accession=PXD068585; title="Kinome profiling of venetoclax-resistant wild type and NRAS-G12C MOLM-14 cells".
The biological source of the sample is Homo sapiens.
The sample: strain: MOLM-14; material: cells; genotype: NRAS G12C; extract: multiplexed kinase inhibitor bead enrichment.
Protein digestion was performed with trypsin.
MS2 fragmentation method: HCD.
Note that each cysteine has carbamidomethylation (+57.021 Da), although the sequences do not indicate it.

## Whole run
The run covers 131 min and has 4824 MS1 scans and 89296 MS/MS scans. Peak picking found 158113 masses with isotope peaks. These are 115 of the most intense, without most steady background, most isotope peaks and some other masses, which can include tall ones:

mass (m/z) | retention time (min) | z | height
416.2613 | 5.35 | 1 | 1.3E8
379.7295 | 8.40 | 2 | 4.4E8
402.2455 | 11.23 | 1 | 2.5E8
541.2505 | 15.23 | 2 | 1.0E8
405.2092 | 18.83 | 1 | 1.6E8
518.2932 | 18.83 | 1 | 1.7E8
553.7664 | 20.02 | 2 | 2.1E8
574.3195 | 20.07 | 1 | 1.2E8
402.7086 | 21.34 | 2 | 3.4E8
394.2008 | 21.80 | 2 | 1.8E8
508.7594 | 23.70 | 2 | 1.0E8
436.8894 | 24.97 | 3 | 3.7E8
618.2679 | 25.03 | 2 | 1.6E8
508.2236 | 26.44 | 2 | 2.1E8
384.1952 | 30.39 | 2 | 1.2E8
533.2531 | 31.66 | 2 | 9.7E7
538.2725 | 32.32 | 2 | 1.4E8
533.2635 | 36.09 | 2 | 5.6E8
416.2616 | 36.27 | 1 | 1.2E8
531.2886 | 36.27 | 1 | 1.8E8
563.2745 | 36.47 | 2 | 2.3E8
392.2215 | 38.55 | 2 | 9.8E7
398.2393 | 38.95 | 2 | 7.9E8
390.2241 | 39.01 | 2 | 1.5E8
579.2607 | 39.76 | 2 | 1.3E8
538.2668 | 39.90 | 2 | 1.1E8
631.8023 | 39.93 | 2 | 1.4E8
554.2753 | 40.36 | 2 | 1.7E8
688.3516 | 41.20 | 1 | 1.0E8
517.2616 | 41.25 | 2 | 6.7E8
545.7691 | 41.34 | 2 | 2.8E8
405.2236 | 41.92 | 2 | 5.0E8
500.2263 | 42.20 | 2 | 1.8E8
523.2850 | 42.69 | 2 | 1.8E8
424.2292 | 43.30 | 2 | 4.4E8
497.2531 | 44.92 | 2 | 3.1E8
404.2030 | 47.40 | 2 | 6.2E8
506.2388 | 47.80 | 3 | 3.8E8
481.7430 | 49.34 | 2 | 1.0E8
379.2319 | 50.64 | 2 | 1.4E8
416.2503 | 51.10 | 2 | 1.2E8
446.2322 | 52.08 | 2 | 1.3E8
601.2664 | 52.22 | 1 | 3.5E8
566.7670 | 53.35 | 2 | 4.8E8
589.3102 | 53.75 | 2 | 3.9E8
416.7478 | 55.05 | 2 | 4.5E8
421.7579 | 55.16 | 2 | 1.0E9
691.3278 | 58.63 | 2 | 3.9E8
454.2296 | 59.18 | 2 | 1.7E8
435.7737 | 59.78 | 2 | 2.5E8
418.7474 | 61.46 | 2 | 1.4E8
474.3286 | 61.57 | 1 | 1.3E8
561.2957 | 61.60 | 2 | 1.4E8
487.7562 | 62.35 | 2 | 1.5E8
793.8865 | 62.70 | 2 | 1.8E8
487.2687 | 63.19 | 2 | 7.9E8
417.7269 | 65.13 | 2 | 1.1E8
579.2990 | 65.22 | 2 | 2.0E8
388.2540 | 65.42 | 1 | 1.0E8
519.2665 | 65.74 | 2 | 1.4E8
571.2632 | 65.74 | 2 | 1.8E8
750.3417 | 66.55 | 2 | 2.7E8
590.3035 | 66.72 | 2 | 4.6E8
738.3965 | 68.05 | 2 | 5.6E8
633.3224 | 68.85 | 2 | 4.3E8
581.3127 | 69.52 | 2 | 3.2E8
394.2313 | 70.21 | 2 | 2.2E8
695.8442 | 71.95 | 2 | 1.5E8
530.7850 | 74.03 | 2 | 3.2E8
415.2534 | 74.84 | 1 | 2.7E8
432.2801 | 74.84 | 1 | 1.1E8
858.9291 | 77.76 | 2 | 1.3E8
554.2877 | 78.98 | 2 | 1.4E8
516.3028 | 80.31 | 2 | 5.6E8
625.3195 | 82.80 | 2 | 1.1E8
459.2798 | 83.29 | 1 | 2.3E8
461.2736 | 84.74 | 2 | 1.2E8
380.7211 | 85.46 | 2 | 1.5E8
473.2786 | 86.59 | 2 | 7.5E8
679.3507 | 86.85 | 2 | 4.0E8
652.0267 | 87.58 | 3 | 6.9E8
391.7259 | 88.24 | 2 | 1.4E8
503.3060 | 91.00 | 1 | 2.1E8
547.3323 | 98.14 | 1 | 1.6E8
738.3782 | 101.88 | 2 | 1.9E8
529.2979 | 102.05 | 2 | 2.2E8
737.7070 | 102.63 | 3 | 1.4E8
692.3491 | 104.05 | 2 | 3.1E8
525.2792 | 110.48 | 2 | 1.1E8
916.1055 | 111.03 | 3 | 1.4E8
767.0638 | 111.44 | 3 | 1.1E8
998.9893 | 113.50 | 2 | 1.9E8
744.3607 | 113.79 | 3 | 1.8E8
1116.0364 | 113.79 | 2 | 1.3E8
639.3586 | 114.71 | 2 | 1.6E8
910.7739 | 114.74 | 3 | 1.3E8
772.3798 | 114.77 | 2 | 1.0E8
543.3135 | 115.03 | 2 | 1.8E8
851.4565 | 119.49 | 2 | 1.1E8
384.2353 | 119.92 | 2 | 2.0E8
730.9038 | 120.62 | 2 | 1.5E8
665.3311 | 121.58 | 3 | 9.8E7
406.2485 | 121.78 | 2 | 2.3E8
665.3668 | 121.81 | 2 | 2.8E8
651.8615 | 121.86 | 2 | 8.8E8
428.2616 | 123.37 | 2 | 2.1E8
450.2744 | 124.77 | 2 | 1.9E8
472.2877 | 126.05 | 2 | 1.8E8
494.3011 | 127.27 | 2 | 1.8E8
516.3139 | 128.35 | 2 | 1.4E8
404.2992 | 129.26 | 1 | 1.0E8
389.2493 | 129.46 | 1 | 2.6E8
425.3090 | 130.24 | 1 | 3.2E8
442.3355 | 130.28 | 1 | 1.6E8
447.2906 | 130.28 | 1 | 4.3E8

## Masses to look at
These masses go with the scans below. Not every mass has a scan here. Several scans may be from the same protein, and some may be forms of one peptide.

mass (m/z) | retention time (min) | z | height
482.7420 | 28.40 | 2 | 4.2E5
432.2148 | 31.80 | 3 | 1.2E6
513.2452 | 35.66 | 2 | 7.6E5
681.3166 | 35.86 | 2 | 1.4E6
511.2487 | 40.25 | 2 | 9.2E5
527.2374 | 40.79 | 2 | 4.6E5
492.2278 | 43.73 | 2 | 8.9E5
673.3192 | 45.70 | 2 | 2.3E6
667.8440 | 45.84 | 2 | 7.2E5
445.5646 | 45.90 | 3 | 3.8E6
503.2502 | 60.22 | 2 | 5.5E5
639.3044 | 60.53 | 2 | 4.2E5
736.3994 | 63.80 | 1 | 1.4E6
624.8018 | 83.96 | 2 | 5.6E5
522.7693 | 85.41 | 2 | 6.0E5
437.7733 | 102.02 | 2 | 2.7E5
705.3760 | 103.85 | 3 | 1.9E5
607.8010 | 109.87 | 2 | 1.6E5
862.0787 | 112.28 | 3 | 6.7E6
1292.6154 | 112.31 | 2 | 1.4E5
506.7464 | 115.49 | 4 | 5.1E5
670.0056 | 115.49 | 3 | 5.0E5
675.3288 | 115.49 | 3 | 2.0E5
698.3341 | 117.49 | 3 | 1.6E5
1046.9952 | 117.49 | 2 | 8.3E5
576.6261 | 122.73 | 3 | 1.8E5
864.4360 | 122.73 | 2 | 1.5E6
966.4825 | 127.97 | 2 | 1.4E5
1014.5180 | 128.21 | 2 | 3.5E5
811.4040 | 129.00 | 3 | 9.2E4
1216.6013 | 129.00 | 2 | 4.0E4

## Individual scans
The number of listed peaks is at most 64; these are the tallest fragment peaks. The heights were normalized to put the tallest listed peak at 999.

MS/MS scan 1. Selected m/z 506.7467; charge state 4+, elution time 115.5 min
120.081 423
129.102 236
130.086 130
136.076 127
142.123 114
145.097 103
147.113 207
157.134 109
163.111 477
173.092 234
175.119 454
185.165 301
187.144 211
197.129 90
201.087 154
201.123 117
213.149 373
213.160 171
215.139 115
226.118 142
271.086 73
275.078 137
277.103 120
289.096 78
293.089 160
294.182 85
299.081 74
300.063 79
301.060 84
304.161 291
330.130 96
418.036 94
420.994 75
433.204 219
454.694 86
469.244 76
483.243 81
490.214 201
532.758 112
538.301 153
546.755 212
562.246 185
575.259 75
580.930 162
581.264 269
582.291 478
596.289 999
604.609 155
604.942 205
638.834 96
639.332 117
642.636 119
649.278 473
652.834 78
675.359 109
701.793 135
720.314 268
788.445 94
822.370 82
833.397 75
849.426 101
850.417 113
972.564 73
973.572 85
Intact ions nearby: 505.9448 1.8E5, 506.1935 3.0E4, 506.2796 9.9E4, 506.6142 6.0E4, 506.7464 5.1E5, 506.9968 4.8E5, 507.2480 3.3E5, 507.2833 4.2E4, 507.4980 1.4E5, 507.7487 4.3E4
Labelled peaks: 175.12 is y1+ +R, 304.16 is y2+ +E, 433.20 is y3+ +E, 562.25 is y4+ +E, 649.28 is y5+ +S, 720.31 is y6+ +A, 833.40 is y7+ +I, 701.79 is y12++, 822.37 is y14++ +QI, 213.16 is b2+ +VL, 185.17 is a2+, 120.08 is immonium F
Peptide matches:
1) VLAPQISFAPEIASEEER with a calcium ion in place of two protons (+37.947 Da); the site is not settled [0.90]
From: Ribosyldihydronicotinamide dehydrogenase [quinone] (NQO2, P16083)

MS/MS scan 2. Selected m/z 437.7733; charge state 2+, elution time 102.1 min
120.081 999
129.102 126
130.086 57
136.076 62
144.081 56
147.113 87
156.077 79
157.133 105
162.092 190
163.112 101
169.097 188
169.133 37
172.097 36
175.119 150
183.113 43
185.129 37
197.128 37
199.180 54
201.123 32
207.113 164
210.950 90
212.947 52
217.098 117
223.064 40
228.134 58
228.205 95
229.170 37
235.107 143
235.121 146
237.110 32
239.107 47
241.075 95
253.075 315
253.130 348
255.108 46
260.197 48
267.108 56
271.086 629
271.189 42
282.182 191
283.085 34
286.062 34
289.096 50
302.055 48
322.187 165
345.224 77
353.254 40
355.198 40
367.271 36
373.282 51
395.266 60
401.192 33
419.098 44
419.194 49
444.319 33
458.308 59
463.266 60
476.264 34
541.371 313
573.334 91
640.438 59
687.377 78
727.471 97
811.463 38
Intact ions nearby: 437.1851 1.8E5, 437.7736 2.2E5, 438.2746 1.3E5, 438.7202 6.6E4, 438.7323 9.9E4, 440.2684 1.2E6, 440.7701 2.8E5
Labelled peaks: 147.11 is y1+ +K, 260.20 is y2+ +L, 373.28 is y3+ +I, 444.32 is y4+ +A, 541.37 is y5+ +P, 271.19 is y5++, 640.44 is y6+ +V, 727.47 is y7+ +S, 235.11 is b2+ +FS, 129.10 is y1-H2O+, 130.09 is y1-NH3+, 217.10 is b2-H2O+, 207.11 is a2+, 282.18 is int. PAI, 355.20 is int. SVPA, 395.27 is int. PAIL, 120.08 is immonium F
Peptide matches:
1) FSVPAILK [0.99]
From: Ribosyldihydronicotinamide dehydrogenase [quinone] (NQO2, P16083)

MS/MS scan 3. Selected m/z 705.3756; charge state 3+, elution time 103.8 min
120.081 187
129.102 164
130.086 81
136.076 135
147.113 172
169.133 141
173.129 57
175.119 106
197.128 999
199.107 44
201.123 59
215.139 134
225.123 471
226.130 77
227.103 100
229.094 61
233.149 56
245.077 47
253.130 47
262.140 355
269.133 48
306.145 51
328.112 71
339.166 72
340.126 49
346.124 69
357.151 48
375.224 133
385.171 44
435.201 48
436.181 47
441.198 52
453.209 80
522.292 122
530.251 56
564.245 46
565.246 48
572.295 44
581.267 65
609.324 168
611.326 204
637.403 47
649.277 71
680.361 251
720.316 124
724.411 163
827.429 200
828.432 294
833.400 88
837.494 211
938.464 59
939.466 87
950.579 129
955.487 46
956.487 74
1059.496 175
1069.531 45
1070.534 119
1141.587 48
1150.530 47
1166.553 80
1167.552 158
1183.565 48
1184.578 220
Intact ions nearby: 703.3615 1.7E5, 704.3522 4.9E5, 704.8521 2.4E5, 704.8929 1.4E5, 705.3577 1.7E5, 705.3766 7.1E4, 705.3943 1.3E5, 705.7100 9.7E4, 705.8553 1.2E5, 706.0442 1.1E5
Against scan 1, the neutral mass is about 90.15 Da heavier. Recurring here: that scan's y1+, y5+, y6+ and y7+.
Labelled peaks: 175.12 is y1+ +R, 649.28 is y5+, 720.32 is y6+ +A, 833.40 is y7+ +I, 1059.50 is y9+ +PE, 530.25 is y9++, 637.40 is b6+, 120.08 is immonium F
Peptide matches:
1) KVLAPQISFAPEIASEEER [0.90]
From: Ribosyldihydronicotinamide dehydrogenase [quinone] (NQO2, P16083)

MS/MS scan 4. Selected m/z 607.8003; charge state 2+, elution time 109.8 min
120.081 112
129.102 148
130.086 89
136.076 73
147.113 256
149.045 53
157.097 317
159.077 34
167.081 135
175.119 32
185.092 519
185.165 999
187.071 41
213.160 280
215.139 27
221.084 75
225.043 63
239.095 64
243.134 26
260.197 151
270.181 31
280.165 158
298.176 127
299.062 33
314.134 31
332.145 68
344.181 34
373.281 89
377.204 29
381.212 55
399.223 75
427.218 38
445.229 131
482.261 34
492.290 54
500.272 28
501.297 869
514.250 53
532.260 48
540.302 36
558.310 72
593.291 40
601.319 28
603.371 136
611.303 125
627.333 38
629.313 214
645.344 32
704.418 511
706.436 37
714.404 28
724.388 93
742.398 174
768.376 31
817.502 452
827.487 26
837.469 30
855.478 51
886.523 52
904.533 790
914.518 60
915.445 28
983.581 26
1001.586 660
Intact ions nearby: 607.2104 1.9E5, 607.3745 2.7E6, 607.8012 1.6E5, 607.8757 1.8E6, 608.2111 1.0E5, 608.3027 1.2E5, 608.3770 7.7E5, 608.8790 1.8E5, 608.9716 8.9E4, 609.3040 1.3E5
Labelled peaks: 147.11 is y1+ +K, 377.20 is y3+ +TE, 768.38 is y6+ +DYL, 915.45 is y7+ +F, 187.07 is b2+ +GE, 129.10 is y1-H2O+, 130.09 is y1-NH3+, 159.08 is a2+, 120.08 is immonium F, 136.08 is immonium Y
Peptide matches:
1) GELFDYLTEK [0.90]
From: Phosphorylase b kinase gamma catalytic chain, liver/testis isoform (PHKG2, P15735) (or a close relative)

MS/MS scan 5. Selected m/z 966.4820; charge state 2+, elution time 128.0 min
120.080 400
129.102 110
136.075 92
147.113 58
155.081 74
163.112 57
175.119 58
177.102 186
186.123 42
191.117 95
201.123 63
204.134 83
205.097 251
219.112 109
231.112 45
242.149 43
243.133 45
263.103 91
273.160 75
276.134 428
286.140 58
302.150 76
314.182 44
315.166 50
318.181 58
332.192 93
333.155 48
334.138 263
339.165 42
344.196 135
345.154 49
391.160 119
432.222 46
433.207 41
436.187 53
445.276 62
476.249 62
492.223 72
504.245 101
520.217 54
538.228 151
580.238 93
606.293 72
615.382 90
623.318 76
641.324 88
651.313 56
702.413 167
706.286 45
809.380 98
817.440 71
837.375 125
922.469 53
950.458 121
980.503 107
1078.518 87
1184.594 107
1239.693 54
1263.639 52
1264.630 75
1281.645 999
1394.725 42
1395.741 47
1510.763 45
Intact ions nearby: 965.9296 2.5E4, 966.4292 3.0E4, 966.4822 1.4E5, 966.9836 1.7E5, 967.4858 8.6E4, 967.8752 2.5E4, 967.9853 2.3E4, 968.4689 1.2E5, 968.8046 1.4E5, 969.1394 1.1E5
Labelled peaks: 147.11 is y1+ +K, 204.13 is y2+ +G, 332.19 is y3+ +Q, 445.28 is y4+ +L, 615.38 is y6+ +GL, 702.41 is y7+ +S, 817.44 is y8+ +D, 980.50 is y9+ +Y, 1184.59 is y11+ +GF, 1281.65 is y12+ +P, 641.32 is y12++, 1394.73 is y13+ +I, 205.10 is b2+ +GF, 276.13 is b3+ +A, 538.23 is b5+ +FD, 651.31 is b6+ +I, 129.10 is y1-H2O+, 186.12 is y2-H2O+, 314.18 is y3-H2O+, 315.17 is y3-NH3+, 1263.64 is y12-H2O+, 1264.63 is y12-NH3+, 520.22 is b5-H2O+, 177.10 is a2+, 623.32 is a6+, 155.08 is int. PG, 191.12 is int. FA-CO, 219.11 is int. FA, 242.15 is int. LQ, 263.10 is int. FD, 302.15 is int. PGF, 334.14 is int. AFD, 580.24 is int. PGFYD, 120.08 is immonium F, 136.08 is immonium Y, 1395.74 is y13+ isotope
Peptide matches:
1) GFAFDIPGFYDSGLLQGK [0.99]
From: Ribosyldihydronicotinamide dehydrogenase [quinone] (NQO2, P16083)

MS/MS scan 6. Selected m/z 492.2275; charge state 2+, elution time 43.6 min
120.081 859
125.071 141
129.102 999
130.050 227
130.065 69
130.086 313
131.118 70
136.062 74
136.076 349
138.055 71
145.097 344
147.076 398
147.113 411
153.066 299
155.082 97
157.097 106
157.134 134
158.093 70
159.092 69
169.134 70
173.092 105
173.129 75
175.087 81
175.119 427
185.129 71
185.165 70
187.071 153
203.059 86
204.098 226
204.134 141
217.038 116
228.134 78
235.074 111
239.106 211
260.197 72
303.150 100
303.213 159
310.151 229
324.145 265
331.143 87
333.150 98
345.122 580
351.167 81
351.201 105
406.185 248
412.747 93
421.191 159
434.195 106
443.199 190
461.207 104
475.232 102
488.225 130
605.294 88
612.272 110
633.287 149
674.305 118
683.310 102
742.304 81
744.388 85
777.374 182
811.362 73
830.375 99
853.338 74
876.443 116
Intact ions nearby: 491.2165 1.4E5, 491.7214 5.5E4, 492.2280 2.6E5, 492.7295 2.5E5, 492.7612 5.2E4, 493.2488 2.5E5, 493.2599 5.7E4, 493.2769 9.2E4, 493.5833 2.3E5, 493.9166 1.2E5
Labelled peaks: 147.08 is y1+ +Q, 204.10 is y2+ +G, 351.17 is y3+ +F, 488.23 is y4+ +H, 674.31 is y5+ +W, 811.36 is y6+ +H, 406.19 is y6++, 173.09 is b2+ +TA, 310.15 is b3+ +H, 633.29 is b5+ +WH, 130.05 is y1-NH3+, 187.07 is y2-NH3+, 155.08 is b2-H2O+, 145.10 is a2+, 605.29 is a5+, 461.21 is int. HWH, 120.08 is immonium F, 159.09 is immonium W
Peptide matches:
1) TAHWHFGQ [0.99]
From: Ribosyldihydronicotinamide dehydrogenase [quinone] (NQO2, P16083)

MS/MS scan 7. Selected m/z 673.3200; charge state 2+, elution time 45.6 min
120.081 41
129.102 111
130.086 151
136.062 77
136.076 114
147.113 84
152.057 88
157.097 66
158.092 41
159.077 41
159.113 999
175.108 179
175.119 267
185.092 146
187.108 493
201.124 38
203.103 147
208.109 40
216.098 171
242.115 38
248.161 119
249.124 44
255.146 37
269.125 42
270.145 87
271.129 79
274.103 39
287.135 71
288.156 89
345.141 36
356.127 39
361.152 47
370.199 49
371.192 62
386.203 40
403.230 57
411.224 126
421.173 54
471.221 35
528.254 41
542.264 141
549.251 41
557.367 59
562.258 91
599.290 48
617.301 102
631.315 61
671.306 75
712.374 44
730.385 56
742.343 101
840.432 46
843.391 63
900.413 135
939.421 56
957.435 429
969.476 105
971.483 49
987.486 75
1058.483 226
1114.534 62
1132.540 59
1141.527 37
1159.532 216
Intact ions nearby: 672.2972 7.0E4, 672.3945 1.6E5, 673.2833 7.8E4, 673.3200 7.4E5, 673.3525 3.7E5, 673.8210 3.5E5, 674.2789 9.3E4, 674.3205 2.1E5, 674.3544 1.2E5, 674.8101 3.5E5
Labelled peaks: 147.11 is y1+ +K, 248.16 is y2+ +T, 411.22 is y3+ +Y, 542.26 is y4+ +M, 671.31 is y5+ +E, 742.34 is y6+ +A, 843.39 is y7+ +T, 900.41 is y8+ +G, 957.44 is y9+ +G, 1058.48 is y10+ +T, 1159.53 is y11+ +T, 187.11 is b2+ +SV, 288.16 is b3+ +T, 129.10 is y1-H2O+, 130.09 is y1-NH3+, 939.42 is y9-H2O+, 1141.53 is y11-H2O+, 270.15 is b3-H2O+, 371.19 is b4-H2O+, 159.11 is a2+, 159.08 is int. TG, 175.11 is int. TT-CO, 185.09 is int. TT-H2O, 201.12 is int. VT, 203.10 is int. TT, 216.10 is int. TGG, 287.14 is int. GGTA, 136.08 is immonium Y
Peptide matches:
1) SVTTGGTAEMYTK [0.99]
From: Ribosyldihydronicotinamide dehydrogenase [quinone] (NQO2, P16083)

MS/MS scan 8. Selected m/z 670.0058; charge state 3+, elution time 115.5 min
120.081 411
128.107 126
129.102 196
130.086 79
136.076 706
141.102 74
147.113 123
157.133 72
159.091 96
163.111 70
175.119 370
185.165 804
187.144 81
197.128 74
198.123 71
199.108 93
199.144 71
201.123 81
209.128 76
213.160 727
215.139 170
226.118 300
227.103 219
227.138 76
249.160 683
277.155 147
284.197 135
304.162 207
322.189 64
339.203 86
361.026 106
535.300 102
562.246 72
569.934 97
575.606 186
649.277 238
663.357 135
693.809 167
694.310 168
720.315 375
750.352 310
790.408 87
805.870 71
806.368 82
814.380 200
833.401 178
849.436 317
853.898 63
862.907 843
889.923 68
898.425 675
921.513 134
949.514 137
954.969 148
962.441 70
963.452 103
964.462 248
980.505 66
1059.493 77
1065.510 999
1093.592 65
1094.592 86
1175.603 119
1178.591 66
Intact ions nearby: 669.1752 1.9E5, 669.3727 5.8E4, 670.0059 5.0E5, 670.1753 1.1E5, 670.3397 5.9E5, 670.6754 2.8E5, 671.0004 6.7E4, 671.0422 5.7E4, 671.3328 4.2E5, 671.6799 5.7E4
Labelled peaks: no assignments
Peptide matches: no reliable match

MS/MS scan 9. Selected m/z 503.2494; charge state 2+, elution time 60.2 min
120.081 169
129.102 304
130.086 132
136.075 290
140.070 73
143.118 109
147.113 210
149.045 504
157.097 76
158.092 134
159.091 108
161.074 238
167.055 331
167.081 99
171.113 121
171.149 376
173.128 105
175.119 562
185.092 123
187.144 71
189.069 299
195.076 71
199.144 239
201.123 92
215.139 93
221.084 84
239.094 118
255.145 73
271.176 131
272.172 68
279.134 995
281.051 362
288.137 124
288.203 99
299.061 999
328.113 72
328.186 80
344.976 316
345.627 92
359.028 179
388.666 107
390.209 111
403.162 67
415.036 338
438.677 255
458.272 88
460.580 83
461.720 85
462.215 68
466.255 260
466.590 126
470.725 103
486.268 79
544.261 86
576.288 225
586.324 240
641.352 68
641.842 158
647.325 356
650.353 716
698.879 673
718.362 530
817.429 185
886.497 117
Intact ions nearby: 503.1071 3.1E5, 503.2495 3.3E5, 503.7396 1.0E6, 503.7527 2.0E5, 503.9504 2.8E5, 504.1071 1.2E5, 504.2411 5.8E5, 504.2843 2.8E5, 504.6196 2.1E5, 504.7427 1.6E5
Labelled peaks: 175.12 is y1+ +R, 390.21 is y3+ +SQ, 576.29 is y4+ +W, 647.33 is y5+ +A, 718.36 is y6+ +A, 817.43 is y7+ +V, 189.07 is b2+ +GM, 288.14 is b3+ +V, 158.09 is y1-NH3+, 161.07 is a2+, 159.09 is immonium W
Peptide matches:
1) GMVAAWSQR [0.99]
From: Ribosyldihydronicotinamide dehydrogenase [quinone] (NQO2, P16083)

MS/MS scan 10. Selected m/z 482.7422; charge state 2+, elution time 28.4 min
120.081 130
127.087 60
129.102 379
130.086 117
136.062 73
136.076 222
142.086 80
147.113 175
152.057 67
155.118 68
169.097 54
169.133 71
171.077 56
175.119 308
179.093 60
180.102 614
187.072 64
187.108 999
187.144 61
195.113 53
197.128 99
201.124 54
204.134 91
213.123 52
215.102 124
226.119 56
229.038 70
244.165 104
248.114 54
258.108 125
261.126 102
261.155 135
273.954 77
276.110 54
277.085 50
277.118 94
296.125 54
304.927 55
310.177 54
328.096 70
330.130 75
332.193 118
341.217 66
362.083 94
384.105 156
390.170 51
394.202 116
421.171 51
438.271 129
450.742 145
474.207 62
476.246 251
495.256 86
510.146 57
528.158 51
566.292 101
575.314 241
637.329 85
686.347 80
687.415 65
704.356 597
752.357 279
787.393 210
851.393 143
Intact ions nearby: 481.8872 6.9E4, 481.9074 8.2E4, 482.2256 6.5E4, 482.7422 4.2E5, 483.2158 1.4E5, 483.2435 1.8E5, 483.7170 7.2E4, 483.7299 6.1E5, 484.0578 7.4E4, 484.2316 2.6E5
Labelled peaks: 175.12 is y1+ +R, 476.25 is y4+ +TAE, 575.31 is y5+ +V, 704.36 is y6+ +E, 851.39 is y7+ +M[+15.9949], 261.13 is b2+ +IM[+15.9949], 390.17 is b3+ +E, 686.35 is y6-H2O+, 787.39 is y7-CH4SO+, 197.13 is b2-CH4SO+, 450.74 is p-CH4SO++
Peptide matches:
1) IM[+15.9949]EVTAER [0.99]
From: Phosphorylase b kinase gamma catalytic chain, liver/testis isoform (PHKG2, P15735)
Likely also present: DVDAAYANK [z=2] - 147.11 is y1+, 215.10 is b2+, 261.16 is y2+, 330.13 is b3+, 332.19 is y3+, 495.26 is y4+, 566.29 is y5+, 637.33 is y6+, 752.36 is y7+

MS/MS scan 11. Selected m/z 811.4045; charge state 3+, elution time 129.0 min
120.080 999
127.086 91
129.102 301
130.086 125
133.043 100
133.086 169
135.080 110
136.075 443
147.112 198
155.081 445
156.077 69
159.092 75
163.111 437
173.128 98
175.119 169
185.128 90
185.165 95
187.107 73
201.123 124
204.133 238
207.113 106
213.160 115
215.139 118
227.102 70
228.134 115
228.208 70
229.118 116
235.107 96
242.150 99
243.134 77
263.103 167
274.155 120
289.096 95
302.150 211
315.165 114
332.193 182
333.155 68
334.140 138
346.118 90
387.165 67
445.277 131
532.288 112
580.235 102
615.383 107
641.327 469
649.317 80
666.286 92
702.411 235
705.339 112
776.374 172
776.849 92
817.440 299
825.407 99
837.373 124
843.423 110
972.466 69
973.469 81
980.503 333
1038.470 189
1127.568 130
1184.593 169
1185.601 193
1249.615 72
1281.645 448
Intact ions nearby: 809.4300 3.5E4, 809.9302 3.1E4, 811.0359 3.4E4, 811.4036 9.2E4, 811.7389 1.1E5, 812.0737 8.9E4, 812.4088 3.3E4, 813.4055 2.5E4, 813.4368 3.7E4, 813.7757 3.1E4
Compared with scan 5, this peptide measures about 500.24 Da heavier. The peaks in common include scan 5's y4+, y6+, y7+, y8+, y9+, y11+, y12+ and y12++. Moved by the same mass: that scan's b2+ to 705.34 (b6+ here), b3+ to 776.37 (b7+ here), b5+ to 1038.47 (b9+ here).
Labelled peaks: 147.11 is y1+ +K, 204.13 is y2+ +G, 332.19 is y3+ +Q, 445.28 is y4+ +L, 615.38 is y6+ +GL, 702.41 is y7+ +S, 817.44 is y8+ +D, 980.50 is y9+ +Y, 1127.57 is y10+ +F, 1184.59 is y11+ +G, 1281.65 is y12+ +P, 641.33 is y12++, 213.16 is b2+ +VL, 705.34 is b6+, 776.37 is b7+ +A, 1038.47 is b9+ +FD, 129.10 is y1-H2O+, 130.09 is y1-NH3+, 187.11 is y2-NH3+, 315.17 is y3-NH3+, 185.17 is a2+, 127.09 is int. PG-CO, 155.08 is int. PG, 201.12 is int. DI-CO, 229.12 is int. DI, 235.11 is int. FD-CO, 242.15 is int. LQ, 263.10 is int. FD, 289.10 is int. CQ, 302.15 is int. PGF, 333.16 is int. QGF, 334.14 is int. AFD, 346.12 is int. CQG, 580.24 is int. PGFYD, 120.08 is immonium F, 133.04 is immonium C(cam), 136.08 is immonium Y, 1185.60 is y11+ isotope
Peptide matches:
1) VLCQGFAFDIPGFYDSGLLQGK [0.99]
From: Ribosyldihydronicotinamide dehydrogenase [quinone] (NQO2, P16083)

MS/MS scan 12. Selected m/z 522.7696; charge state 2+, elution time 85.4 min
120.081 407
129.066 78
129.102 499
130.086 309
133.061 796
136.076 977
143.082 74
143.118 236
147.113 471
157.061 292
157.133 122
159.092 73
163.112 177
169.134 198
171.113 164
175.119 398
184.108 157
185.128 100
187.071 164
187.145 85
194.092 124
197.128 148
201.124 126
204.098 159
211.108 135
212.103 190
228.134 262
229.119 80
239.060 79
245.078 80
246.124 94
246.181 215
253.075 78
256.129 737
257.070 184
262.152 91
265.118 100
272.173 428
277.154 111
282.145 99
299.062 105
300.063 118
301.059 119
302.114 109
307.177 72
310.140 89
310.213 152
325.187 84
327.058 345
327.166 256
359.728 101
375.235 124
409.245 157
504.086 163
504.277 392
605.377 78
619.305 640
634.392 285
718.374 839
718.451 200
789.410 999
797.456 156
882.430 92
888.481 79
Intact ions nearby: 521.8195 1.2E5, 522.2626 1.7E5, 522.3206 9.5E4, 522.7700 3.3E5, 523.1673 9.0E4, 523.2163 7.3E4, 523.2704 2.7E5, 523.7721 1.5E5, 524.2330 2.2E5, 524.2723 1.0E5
Labelled peaks: 175.12 is y1+ +R, 262.15 is y2+ +S, 375.24 is y3+ +L, 504.28 is y4+ +E, 619.31 is y5+ +D, 718.37 is y6+ +V, 789.41 is y7+ +A, 888.48 is y8+ +V, 157.06 is b1+ +[+42.0106]-N, 256.13 is b2+ +V, 327.17 is b3+ +A, 310.14 is b3-NH3+, 129.07 is a1+, 228.13 is a2+
Peptide matches:
1) [+42.0106]-NVAVDELSR [0.85]
2) other [0.15]
From: Ribosyldihydronicotinamide dehydrogenase [quinone] (NQO2, P16083)

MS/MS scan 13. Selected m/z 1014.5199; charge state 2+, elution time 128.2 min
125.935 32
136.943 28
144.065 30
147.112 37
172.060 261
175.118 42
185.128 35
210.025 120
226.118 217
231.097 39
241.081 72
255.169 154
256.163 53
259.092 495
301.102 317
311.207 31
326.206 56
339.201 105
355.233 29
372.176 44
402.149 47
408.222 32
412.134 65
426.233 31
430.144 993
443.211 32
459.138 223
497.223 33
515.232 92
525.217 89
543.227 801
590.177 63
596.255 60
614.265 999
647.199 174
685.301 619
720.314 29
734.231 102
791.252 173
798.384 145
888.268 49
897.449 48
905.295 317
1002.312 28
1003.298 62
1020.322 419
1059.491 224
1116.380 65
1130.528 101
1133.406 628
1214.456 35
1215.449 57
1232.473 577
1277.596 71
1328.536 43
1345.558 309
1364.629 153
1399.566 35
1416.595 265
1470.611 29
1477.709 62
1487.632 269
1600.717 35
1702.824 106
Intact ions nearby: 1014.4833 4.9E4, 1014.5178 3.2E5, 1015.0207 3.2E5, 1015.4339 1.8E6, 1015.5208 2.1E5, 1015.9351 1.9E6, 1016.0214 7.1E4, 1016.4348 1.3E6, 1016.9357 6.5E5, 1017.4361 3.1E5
Labelled peaks: 175.12 is y1+ +R, 720.31 is y6+, 1059.49 is y9+ +PEI, 1130.53 is y10+ +A, 1277.60 is y11+ +F, 1364.63 is y12+ +S, 1477.71 is y13+ +I, 1702.82 is y15+ +PQ, 255.17 is b2+ +[+42.0106]-VL, 326.21 is b3+ +A
Peptide matches:
1) [+42.0106]-VLAPQISFAPEIASEEER [0.40]
2) other [0.60]
From: Ribosyldihydronicotinamide dehydrogenase [quinone] (NQO2, P16083), if the peptide is right

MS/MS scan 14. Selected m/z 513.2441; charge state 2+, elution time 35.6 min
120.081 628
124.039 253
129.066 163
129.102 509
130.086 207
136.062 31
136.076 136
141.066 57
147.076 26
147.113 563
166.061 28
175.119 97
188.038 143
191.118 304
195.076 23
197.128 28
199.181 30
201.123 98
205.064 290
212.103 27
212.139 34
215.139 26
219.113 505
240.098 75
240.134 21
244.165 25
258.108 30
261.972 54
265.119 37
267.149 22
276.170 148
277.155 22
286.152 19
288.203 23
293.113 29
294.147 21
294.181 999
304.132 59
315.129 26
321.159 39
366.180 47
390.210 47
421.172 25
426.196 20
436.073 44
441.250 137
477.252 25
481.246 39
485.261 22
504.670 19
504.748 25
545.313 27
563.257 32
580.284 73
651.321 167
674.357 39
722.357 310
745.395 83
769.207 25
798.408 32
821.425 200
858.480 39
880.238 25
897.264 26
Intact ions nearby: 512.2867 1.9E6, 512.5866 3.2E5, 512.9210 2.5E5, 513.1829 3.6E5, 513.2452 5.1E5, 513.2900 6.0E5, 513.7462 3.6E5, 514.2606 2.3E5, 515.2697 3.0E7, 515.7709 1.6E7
Labelled peaks: 175.12 is y1+ +R, 390.21 is y3+ +SQ, 580.28 is y4+ +W[+3.9949], 651.32 is y5+ +A, 722.36 is y6+ +A, 821.43 is y7+ +V, 205.06 is b2+ +GM[+15.9949], 304.13 is b3+ +V, 286.15 is y2-NH3+, 563.26 is y4-NH3+, 141.07 is b2-CH4SO+, 240.13 is b3-CH4SO+, 481.25 is p-CH4SO++
Peptide matches:
1) GM[+15.9949]VAAW[+3.9949]SQR [0.90]
From: Ribosyldihydronicotinamide dehydrogenase [quinone] (NQO2, P16083)

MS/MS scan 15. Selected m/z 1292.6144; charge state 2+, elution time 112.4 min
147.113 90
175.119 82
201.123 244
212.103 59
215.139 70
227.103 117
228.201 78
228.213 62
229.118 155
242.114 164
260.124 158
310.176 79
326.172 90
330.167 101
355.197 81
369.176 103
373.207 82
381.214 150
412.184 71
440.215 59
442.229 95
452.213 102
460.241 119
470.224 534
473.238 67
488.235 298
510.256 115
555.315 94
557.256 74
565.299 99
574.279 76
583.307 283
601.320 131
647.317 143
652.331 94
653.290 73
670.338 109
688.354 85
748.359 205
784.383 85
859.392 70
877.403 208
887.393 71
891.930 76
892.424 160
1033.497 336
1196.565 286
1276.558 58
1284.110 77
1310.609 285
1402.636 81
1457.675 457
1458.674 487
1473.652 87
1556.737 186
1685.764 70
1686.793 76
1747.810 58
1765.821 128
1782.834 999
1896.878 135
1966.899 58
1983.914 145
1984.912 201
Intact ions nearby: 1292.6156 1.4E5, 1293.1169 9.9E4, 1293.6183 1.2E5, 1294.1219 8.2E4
Labelled peaks: 147.11 is y1+ +K, 310.18 is y2+ +Y, 381.21 is y3+ +A, 510.26 is y4+ +E, 647.32 is y5+ +H, 748.36 is y6+ +T, 877.40 is y7+ +E, 1033.50 is y9+ +GV, 1196.57 is y10+ +Y, 1310.61 is y11+ +N, 1457.68 is y12+ +F, 1556.74 is y13+ +V, 1782.83 is y15+ +PE, 891.93 is y15++, 1896.88 is y16+ +N, 1983.91 is y17+ +S, 229.12 is b2+ +DI, 330.17 is b3+ +T, 488.24 is b5+ +GT, 601.32 is b6+ +L, 688.35 is b7+ +S, 859.39 is y7-H2O+, 1765.82 is y15-NH3+, 1966.90 is y17-NH3+, 369.18 is b4-H2O+, 470.22 is b5-H2O+, 583.31 is b6-H2O+, 670.34 is b7-H2O+, 784.38 is b8-H2O+, 201.12 is a2+, 460.24 is a5+, 1284.11 is p-NH3++, 212.10 is int. NP, 215.14 is int. IT, 227.10 is int. PE, 242.11 is int. TGT-H2O, 260.12 is int. TGT, 326.17 is int. PEV, 373.21 is int. ITGT, 440.22 is int. NPEV, 473.24 is int. PEVF, 892.42 is y15++ isotope, 1458.67 is y12+ isotope, 1984.91 is y17+ isotope
Peptide matches:
1) DITGTLSNPEVFNYGVETHEAYK [0.99]
From: Ribosyldihydronicotinamide dehydrogenase [quinone] (NQO2, P16083)

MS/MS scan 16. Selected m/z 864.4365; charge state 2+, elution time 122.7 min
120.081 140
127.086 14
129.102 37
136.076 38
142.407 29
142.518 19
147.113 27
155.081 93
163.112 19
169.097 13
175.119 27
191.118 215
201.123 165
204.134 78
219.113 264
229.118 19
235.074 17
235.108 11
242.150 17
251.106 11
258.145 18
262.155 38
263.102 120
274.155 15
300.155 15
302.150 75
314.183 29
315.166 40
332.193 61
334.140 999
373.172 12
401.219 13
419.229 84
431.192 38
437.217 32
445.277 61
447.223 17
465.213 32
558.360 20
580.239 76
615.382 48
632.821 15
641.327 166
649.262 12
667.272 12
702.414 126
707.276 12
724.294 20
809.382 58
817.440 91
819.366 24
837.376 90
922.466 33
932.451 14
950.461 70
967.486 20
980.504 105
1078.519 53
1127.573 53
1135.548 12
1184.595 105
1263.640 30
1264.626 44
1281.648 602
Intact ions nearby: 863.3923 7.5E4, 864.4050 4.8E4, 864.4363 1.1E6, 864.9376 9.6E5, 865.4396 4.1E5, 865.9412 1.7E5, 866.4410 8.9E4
Against scan 5, the neutral mass is about 204.09 Da lighter. The peaks in common include that scan's y4+, y6+, y7+, y8+, y9+, y11+, y12+ and y12++. Shifted by that mass: scan 5's b5+ to 334.14 (b3+ here), b6+ to 447.22 (b4+ here).
Labelled peaks: 147.11 is y1+ +K, 204.13 is y2+ +G, 332.19 is y3+ +Q, 445.28 is y4+ +L, 558.36 is y5+ +L, 615.38 is y6+ +G, 702.41 is y7+ +S, 817.44 is y8+ +D, 980.50 is y9+ +Y, 1127.57 is y10+ +F, 1184.60 is y11+ +G, 1281.65 is y12+ +P, 641.33 is y12++, 219.11 is b2+ +AF, 334.14 is b3+ +D, 447.22 is b4+ +I, 129.10 is y1-H2O+, 314.18 is y3-H2O+, 315.17 is y3-NH3+, 1263.64 is y12-H2O+, 1264.63 is y12-NH3+, 191.12 is a2+, 419.23 is a4+, 127.09 is int. PG-CO, 155.08 is int. PG, 201.12 is int. DI-CO, 229.12 is int. DI, 235.11 is int. FD-CO, 242.15 is int. LQ, 258.15 is int. SGL, 263.10 is int. FD, 302.15 is int. PGF, 373.17 is int. DSGL, 465.21 is int. PGFY, 580.24 is int. PGFYD, 667.27 is int. PGFYDS, 120.08 is immonium F, 136.08 is immonium Y
Peptide matches:
1) AFDIPGFYDSGLLQGK [0.99]
From: Ribosyldihydronicotinamide dehydrogenase [quinone] (NQO2, P16083)

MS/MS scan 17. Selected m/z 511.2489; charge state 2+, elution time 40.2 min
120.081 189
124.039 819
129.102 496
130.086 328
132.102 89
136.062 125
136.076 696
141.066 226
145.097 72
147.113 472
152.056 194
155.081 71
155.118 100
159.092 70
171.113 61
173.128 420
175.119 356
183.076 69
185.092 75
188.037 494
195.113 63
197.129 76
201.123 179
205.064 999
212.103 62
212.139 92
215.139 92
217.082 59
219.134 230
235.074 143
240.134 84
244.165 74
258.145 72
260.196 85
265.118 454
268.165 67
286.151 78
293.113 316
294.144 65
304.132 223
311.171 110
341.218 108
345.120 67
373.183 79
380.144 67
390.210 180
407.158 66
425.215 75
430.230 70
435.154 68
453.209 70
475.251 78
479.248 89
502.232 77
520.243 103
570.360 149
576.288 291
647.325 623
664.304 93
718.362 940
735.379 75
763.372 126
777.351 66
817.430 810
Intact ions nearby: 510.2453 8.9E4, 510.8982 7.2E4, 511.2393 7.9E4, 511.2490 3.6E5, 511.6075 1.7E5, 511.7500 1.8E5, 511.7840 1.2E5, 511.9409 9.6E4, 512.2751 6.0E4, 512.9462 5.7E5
Against scan 14, this peptide measures about 3.99 Da lighter. Recurring here: that scan's b2+, b3+, y1+ and y3+. Shifted by that mass: scan 14's y4+ to 576.29, y5+ to 647.33, y6+ to 718.36, y7+ to 817.43.
Labelled peaks: 175.12 is y1+ +R, 390.21 is y3+ +SQ, 576.29 is y4+ +W, 647.33 is y5+ +A, 718.36 is y6+ +A, 817.43 is y7+ +V, 205.06 is b2+ +GM[+15.9949], 304.13 is b3+ +V, 286.15 is y2-NH3+, 373.18 is y3-NH3+, 141.07 is b2-CH4SO+, 240.13 is b3-CH4SO+, 311.17 is b4-CH4SO+, 479.25 is p-CH4SO++, 159.09 is immonium W
Peptide matches:
1) GM[+15.9949]VAAWSQR [0.99]
From: Ribosyldihydronicotinamide dehydrogenase [quinone] (NQO2, P16083)
Likely also present: SLDHPNVLK [z=2] - 147.11 is y1+, 201.12 is b2+, 260.20 is y2+, 453.21 is b4+, 570.36 is y5+, 664.30 is b6+, 763.37 is b7+

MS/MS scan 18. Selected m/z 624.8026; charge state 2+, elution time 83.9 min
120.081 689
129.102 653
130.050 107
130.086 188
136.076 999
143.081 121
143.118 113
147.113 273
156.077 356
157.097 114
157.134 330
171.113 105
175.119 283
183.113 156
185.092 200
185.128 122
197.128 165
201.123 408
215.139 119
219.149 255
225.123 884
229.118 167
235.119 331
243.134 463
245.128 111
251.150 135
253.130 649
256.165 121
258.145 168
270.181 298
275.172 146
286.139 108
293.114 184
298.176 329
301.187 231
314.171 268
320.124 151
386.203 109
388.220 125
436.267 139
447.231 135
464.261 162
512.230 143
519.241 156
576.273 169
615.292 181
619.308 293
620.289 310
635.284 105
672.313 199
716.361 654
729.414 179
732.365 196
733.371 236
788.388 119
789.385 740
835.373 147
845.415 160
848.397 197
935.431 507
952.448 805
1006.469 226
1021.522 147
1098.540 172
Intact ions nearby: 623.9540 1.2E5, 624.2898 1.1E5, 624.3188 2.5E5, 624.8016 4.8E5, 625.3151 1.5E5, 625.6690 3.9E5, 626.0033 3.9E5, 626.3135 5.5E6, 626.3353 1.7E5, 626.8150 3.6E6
Labelled peaks: 147.11 is y1+ +K, 275.17 is y2+ +Q, 519.24 is y4+ +DE, 620.29 is y5+ +T, 733.37 is y6+ +I, 848.40 is y7+ +D, 935.43 is y8+ +S, 1006.47 is y9+ +A, 130.05 is b1+ +[+42.0106]-S, 243.13 is b2+ +L, 314.17 is b3+ +A, 129.10 is y1-H2O+, 130.09 is y1-NH3+, 258.15 is y2-NH3+, 386.20 is y3-H2O+, 225.12 is b2-H2O+, 215.14 is a2+
Peptide matches:
1) [+42.0106]-SLASDITDEQK [0.90]
From: Ribosyldihydronicotinamide dehydrogenase [quinone] (NQO2, P16083)

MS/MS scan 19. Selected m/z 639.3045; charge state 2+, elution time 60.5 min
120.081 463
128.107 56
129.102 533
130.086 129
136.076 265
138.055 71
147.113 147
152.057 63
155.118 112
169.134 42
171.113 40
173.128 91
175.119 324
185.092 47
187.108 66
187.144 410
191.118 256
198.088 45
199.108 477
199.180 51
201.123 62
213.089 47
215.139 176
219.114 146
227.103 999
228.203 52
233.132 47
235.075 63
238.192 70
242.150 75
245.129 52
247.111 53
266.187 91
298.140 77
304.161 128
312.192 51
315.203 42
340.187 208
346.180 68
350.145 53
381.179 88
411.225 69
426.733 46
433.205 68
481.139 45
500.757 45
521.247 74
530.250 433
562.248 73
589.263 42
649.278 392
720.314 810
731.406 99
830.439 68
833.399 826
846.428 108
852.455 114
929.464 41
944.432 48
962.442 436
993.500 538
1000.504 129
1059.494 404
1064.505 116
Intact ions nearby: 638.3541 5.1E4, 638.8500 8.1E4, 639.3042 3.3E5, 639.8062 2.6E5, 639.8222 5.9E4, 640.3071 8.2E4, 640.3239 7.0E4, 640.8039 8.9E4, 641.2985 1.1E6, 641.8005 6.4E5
Compared with scan 3, the neutral mass is about 836.51 Da lighter. Recurring here: that scan's y1+, y5+, y6+, y7+, y9+ and y9++.
Labelled peaks: 175.12 is y1+ +R, 304.16 is y2+ +E, 433.21 is y3+ +E, 562.25 is y4+ +E, 649.28 is y5+ +S, 720.31 is y6+ +A, 833.40 is y7+ +I, 962.44 is y8+ +E, 1059.49 is y9+ +P, 530.25 is y9++, 219.11 is b2+ +FA, 944.43 is y8-H2O+, 521.25 is y9-H2O++, 191.12 is a2+, 199.11 is int. PE-CO, 227.10 is int. PE, 298.14 is int. APE, 340.19 is int. PEI, 411.23 is int. APEI, 120.08 is immonium F
Peptide matches:
1) FAPEIASEEER [0.99]
From: Ribosyldihydronicotinamide dehydrogenase [quinone] (NQO2, P16083)

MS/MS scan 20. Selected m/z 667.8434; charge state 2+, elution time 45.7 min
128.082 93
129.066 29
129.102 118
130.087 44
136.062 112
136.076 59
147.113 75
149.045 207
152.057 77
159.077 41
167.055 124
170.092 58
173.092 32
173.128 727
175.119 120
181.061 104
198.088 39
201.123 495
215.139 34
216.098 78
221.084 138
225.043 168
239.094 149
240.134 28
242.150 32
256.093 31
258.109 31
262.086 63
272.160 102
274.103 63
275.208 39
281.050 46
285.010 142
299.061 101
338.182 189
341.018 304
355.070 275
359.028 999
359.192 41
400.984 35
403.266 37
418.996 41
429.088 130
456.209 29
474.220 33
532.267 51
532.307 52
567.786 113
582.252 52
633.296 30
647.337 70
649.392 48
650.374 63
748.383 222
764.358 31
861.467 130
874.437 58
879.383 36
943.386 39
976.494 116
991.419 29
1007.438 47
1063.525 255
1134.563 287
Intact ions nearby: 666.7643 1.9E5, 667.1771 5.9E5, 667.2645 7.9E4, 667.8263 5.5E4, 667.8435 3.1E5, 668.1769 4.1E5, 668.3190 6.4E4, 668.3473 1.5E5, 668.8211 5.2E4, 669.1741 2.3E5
Labelled peaks: 147.11 is y1+ +K, 275.21 is y2+ +K, 403.27 is y3+ +Q, 532.31 is y4+ +E, 647.34 is y5+ +D, 748.38 is y6+ +T, 861.47 is y7+ +I, 976.49 is y8+ +D, 1063.53 is y9+ +S, 532.27 is y9++, 1134.56 is y10+ +A, 567.79 is y10++, 201.12 is b2+ +SL, 272.16 is b3+ +A, 359.19 is b4+ +S, 474.22 is b5+ +D, 129.10 is y1-H2O+, 130.09 is y1-NH3+, 456.21 is b5-H2O+, 173.13 is a2+, 256.09 is int. ASD-H2O, 274.10 is int. ASD
Peptide matches:
1) SLASDITDEQKK [0.99]
From: Ribosyldihydronicotinamide dehydrogenase [quinone] (NQO2, P16083)

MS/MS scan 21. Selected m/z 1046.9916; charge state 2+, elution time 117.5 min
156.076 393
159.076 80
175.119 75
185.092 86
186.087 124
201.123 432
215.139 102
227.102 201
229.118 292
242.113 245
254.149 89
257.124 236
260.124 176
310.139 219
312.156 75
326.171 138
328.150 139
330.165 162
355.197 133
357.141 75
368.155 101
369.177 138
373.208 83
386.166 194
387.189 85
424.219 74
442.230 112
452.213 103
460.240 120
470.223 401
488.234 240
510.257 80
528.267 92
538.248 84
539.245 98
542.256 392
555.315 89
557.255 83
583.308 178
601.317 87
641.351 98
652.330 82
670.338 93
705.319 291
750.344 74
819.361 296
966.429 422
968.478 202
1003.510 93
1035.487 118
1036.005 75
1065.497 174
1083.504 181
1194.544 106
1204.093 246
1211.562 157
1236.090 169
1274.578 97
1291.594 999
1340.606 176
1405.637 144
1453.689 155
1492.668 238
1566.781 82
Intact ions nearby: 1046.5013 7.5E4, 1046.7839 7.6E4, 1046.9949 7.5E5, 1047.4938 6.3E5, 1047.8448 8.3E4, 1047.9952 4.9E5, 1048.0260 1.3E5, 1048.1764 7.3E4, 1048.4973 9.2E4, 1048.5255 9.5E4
Relative to scan 15, this peptide measures about 491.25 Da lighter. The peaks in common include scan 15's b2+, b3+, b5+ and b6+. Shifted by that mass: that scan's y5+ to 156.08 (y1+ here), y7+ to 386.17 (y3+ here), y9+ to 542.26 (y5+ here), y10+ to 705.32 (y6+ here), y11+ to 819.36 (y7+ here).
Labelled peaks: 156.08 is y1+ +H, 257.12 is y2+ +T, 386.17 is y3+ +E, 542.26 is y5+ +GV, 705.32 is y6+ +Y, 819.36 is y7+ +N, 966.43 is y8+ +F, 1065.50 is y9+ +V, 1194.54 is y10+ +E, 1291.59 is y11+ +P, 1405.64 is y12+ +N, 1492.67 is y13+ +S, 229.12 is b2+ +DI, 330.17 is b3+ +T, 387.19 is b4+ +G, 488.23 is b5+ +T, 601.32 is b6+ +L, 368.16 is y3-H2O+, 1274.58 is y11-NH3+, 312.16 is b3-H2O+, 369.18 is b4-H2O+, 470.22 is b5-H2O+, 583.31 is b6-H2O+, 670.34 is b7-H2O+, 201.12 is a2+, 460.24 is a5+, 159.08 is int. TG, 215.14 is int. IT, 227.10 is int. PE, 242.11 is int. TGT-H2O, 260.12 is int. TGT, 326.17 is int. PEV, 373.21 is int. ITGT, 750.34 is int. PEVFNY
Peptide matches:
1) DITGTLSNPEVFNYGVETH [0.99]
From: Ribosyldihydronicotinamide dehydrogenase [quinone] (NQO2, P16083)

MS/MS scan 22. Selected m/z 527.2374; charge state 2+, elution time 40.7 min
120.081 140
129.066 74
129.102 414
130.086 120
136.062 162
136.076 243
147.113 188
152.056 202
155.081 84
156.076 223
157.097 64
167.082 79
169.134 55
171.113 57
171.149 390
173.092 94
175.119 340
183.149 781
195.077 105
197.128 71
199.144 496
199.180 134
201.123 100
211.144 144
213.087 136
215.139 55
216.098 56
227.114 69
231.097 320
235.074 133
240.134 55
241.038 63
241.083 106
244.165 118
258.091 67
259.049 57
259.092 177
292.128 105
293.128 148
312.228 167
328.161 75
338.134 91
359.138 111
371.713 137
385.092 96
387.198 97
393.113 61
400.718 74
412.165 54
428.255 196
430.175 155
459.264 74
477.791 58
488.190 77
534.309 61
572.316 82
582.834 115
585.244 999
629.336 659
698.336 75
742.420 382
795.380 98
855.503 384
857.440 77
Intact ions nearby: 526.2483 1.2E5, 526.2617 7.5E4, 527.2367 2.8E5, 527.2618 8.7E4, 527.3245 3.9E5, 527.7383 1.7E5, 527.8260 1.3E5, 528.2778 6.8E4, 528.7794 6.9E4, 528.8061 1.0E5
Labelled peaks: 156.08 is y1+ +H, 227.11 is y2+ +A, 328.16 is y3+ +T, 488.19 is y4+ +C, 585.24 is y5+ +P, 293.13 is y5++, 795.38 is y7+ +PI, 259.09 is b2+ +EE, 241.08 is b2-H2O+, 338.13 is b3-H2O+, 231.10 is a2+, 359.14 is int. PCT, 430.18 is int. PCTA
Peptide matches:
1) EEPIPCTAH [0.99]
From: Ribosyldihydronicotinamide dehydrogenase [quinone] (NQO2, P16083)

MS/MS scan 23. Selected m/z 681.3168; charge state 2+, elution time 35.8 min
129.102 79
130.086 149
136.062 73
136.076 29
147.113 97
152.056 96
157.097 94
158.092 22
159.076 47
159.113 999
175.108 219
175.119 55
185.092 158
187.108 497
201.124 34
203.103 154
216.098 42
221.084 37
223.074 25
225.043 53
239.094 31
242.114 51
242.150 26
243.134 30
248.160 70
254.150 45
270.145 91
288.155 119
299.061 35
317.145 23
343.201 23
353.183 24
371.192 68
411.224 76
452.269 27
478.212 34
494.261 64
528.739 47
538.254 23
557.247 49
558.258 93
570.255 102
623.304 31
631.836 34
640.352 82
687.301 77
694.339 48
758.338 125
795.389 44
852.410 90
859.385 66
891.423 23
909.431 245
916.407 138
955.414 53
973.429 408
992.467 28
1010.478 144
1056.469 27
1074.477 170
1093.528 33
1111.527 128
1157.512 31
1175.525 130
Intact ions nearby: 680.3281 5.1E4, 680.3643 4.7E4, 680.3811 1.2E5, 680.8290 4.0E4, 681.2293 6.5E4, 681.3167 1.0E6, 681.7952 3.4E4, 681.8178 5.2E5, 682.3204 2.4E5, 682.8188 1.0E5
Relative to scan 7, this peptide measures about 15.99 Da heavier. The peaks in common include scan 7's b2+, b3+, y1+, y2+ and y3+. Shifted by that mass: scan 7's y4+ to 558.26, y5+ to 687.30, y6+ to 758.34, y7+ to 859.39, y8+ to 916.41.
Labelled peaks: 147.11 is y1+ +K, 248.16 is y2+ +T, 411.22 is y3+ +Y, 558.26 is y4+ +M[+15.9949], 687.30 is y5+ +E, 758.34 is y6+ +A, 859.39 is y7+ +T, 916.41 is y8+ +G, 973.43 is y9+ +G, 1074.48 is y10+ +T, 1175.53 is y11+ +T, 187.11 is b2+ +SV, 288.16 is b3+ +T, 129.10 is y1-H2O+, 130.09 is y1-NH3+, 494.26 is y4-CH4SO+, 623.30 is y5-CH4SO+, 694.34 is y6-CH4SO+, 795.39 is y7-CH4SO+, 852.41 is y8-CH4SO+, 909.43 is y9-CH4SO+, 955.41 is y9-H2O+, 478.21 is y9-H2O++, 1010.48 is y10-CH4SO+, 1056.47 is y10-H2O+, 528.74 is y10-H2O++, 1111.53 is y11-CH4SO+, 1157.51 is y11-H2O+, 270.15 is b3-H2O+, 371.19 is b4-H2O+, 159.11 is a2+, 159.08 is int. TG, 175.11 is int. TT-CO, 185.09 is int. TT-H2O, 201.12 is int. VT, 203.10 is int. TT, 216.10 is int. TGG, 317.15 is int. TTGG, 136.08 is immonium Y
Peptide matches:
1) SVTTGGTAEM[+15.9949]YTK [0.99]
From: Ribosyldihydronicotinamide dehydrogenase [quinone] (NQO2, P16083)

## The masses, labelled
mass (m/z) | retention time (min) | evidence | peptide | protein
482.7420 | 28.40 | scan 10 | IM[+15.9949]EVTAER | PHKG2
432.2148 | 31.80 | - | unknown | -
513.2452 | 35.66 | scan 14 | GM[+15.9949]VAAW[+3.9949]SQR | NQO2
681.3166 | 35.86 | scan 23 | SVTTGGTAEM[+15.9949]YTK | NQO2
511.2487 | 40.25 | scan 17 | GM[+15.9949]VAAWSQR | NQO2
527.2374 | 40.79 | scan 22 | EEPIPCTAH | NQO2
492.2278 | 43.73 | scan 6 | TAHWHFGQ | NQO2
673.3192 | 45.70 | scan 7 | SVTTGGTAEMYTK | NQO2
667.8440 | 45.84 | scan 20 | SLASDITDEQKK | NQO2
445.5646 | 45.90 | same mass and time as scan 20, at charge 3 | SLASDITDEQKK | NQO2
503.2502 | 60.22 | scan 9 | GMVAAWSQR | NQO2
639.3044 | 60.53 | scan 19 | FAPEIASEEER | NQO2
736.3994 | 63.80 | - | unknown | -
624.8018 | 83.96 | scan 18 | [+42.0106]-SLASDITDEQK | NQO2
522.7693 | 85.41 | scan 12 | [+42.0106]-NVAVDELSR | NQO2
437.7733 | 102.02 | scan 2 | FSVPAILK | NQO2
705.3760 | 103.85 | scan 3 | KVLAPQISFAPEIASEEER | NQO2
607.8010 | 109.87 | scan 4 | GELFDYLTEK | PHKG2 (or a close relative)
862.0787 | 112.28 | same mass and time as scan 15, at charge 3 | DITGTLSNPEVFNYGVETHEAYK | NQO2
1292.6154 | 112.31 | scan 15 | DITGTLSNPEVFNYGVETHEAYK | NQO2
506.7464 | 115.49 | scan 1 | VLAPQISFAPEIASEEER, carrying a calcium ion in place of two protons (+37.947 Da) at an undetermined site | NQO2
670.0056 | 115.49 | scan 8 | unknown | -
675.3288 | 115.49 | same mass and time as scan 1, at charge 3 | VLAPQISFAPEIASEEER plus a calcium ion in place of two protons (+37.947 Da), site not determined | NQO2
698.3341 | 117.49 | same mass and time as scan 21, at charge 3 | DITGTLSNPEVFNYGVETH | NQO2
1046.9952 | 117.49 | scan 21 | DITGTLSNPEVFNYGVETH | NQO2
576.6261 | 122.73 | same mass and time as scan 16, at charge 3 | AFDIPGFYDSGLLQGK | NQO2
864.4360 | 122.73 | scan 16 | AFDIPGFYDSGLLQGK | NQO2
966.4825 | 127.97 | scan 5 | GFAFDIPGFYDSGLLQGK | NQO2
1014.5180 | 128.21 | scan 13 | [+42.0106]-VLAPQISFAPEIASEEER (only a guess) | NQO2, if the peptide is right
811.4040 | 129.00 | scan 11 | VLCQGFAFDIPGFYDSGLLQGK | NQO2
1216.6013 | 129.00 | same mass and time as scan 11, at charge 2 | VLCQGFAFDIPGFYDSGLLQGK | NQO2

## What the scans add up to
- Scans 1, 2, 3, 5, 6, 7, 9, 11, 12, 14, 15, 16, 17, 18, 19, 20, 21, 22 and 23: 16 peptides of Ribosyldihydronicotinamide dehydrogenase [quinone] (NQO2, P16083). These scans cover residues 24-32, 55-77, 80-91, 107-114, 120-141, 146-158, 183-201, 203-211 and 218-231 of its 231 residues. Scan 13 may belong here too.
- Scans 4 and 10: 2 peptides of Phosphorylase b kinase gamma catalytic chain, liver/testis isoform (PHKG2, P15735). These scans cover residues 54-61 and 113-122 of its 406 residues. 1 of the peptides could also come from a close relative.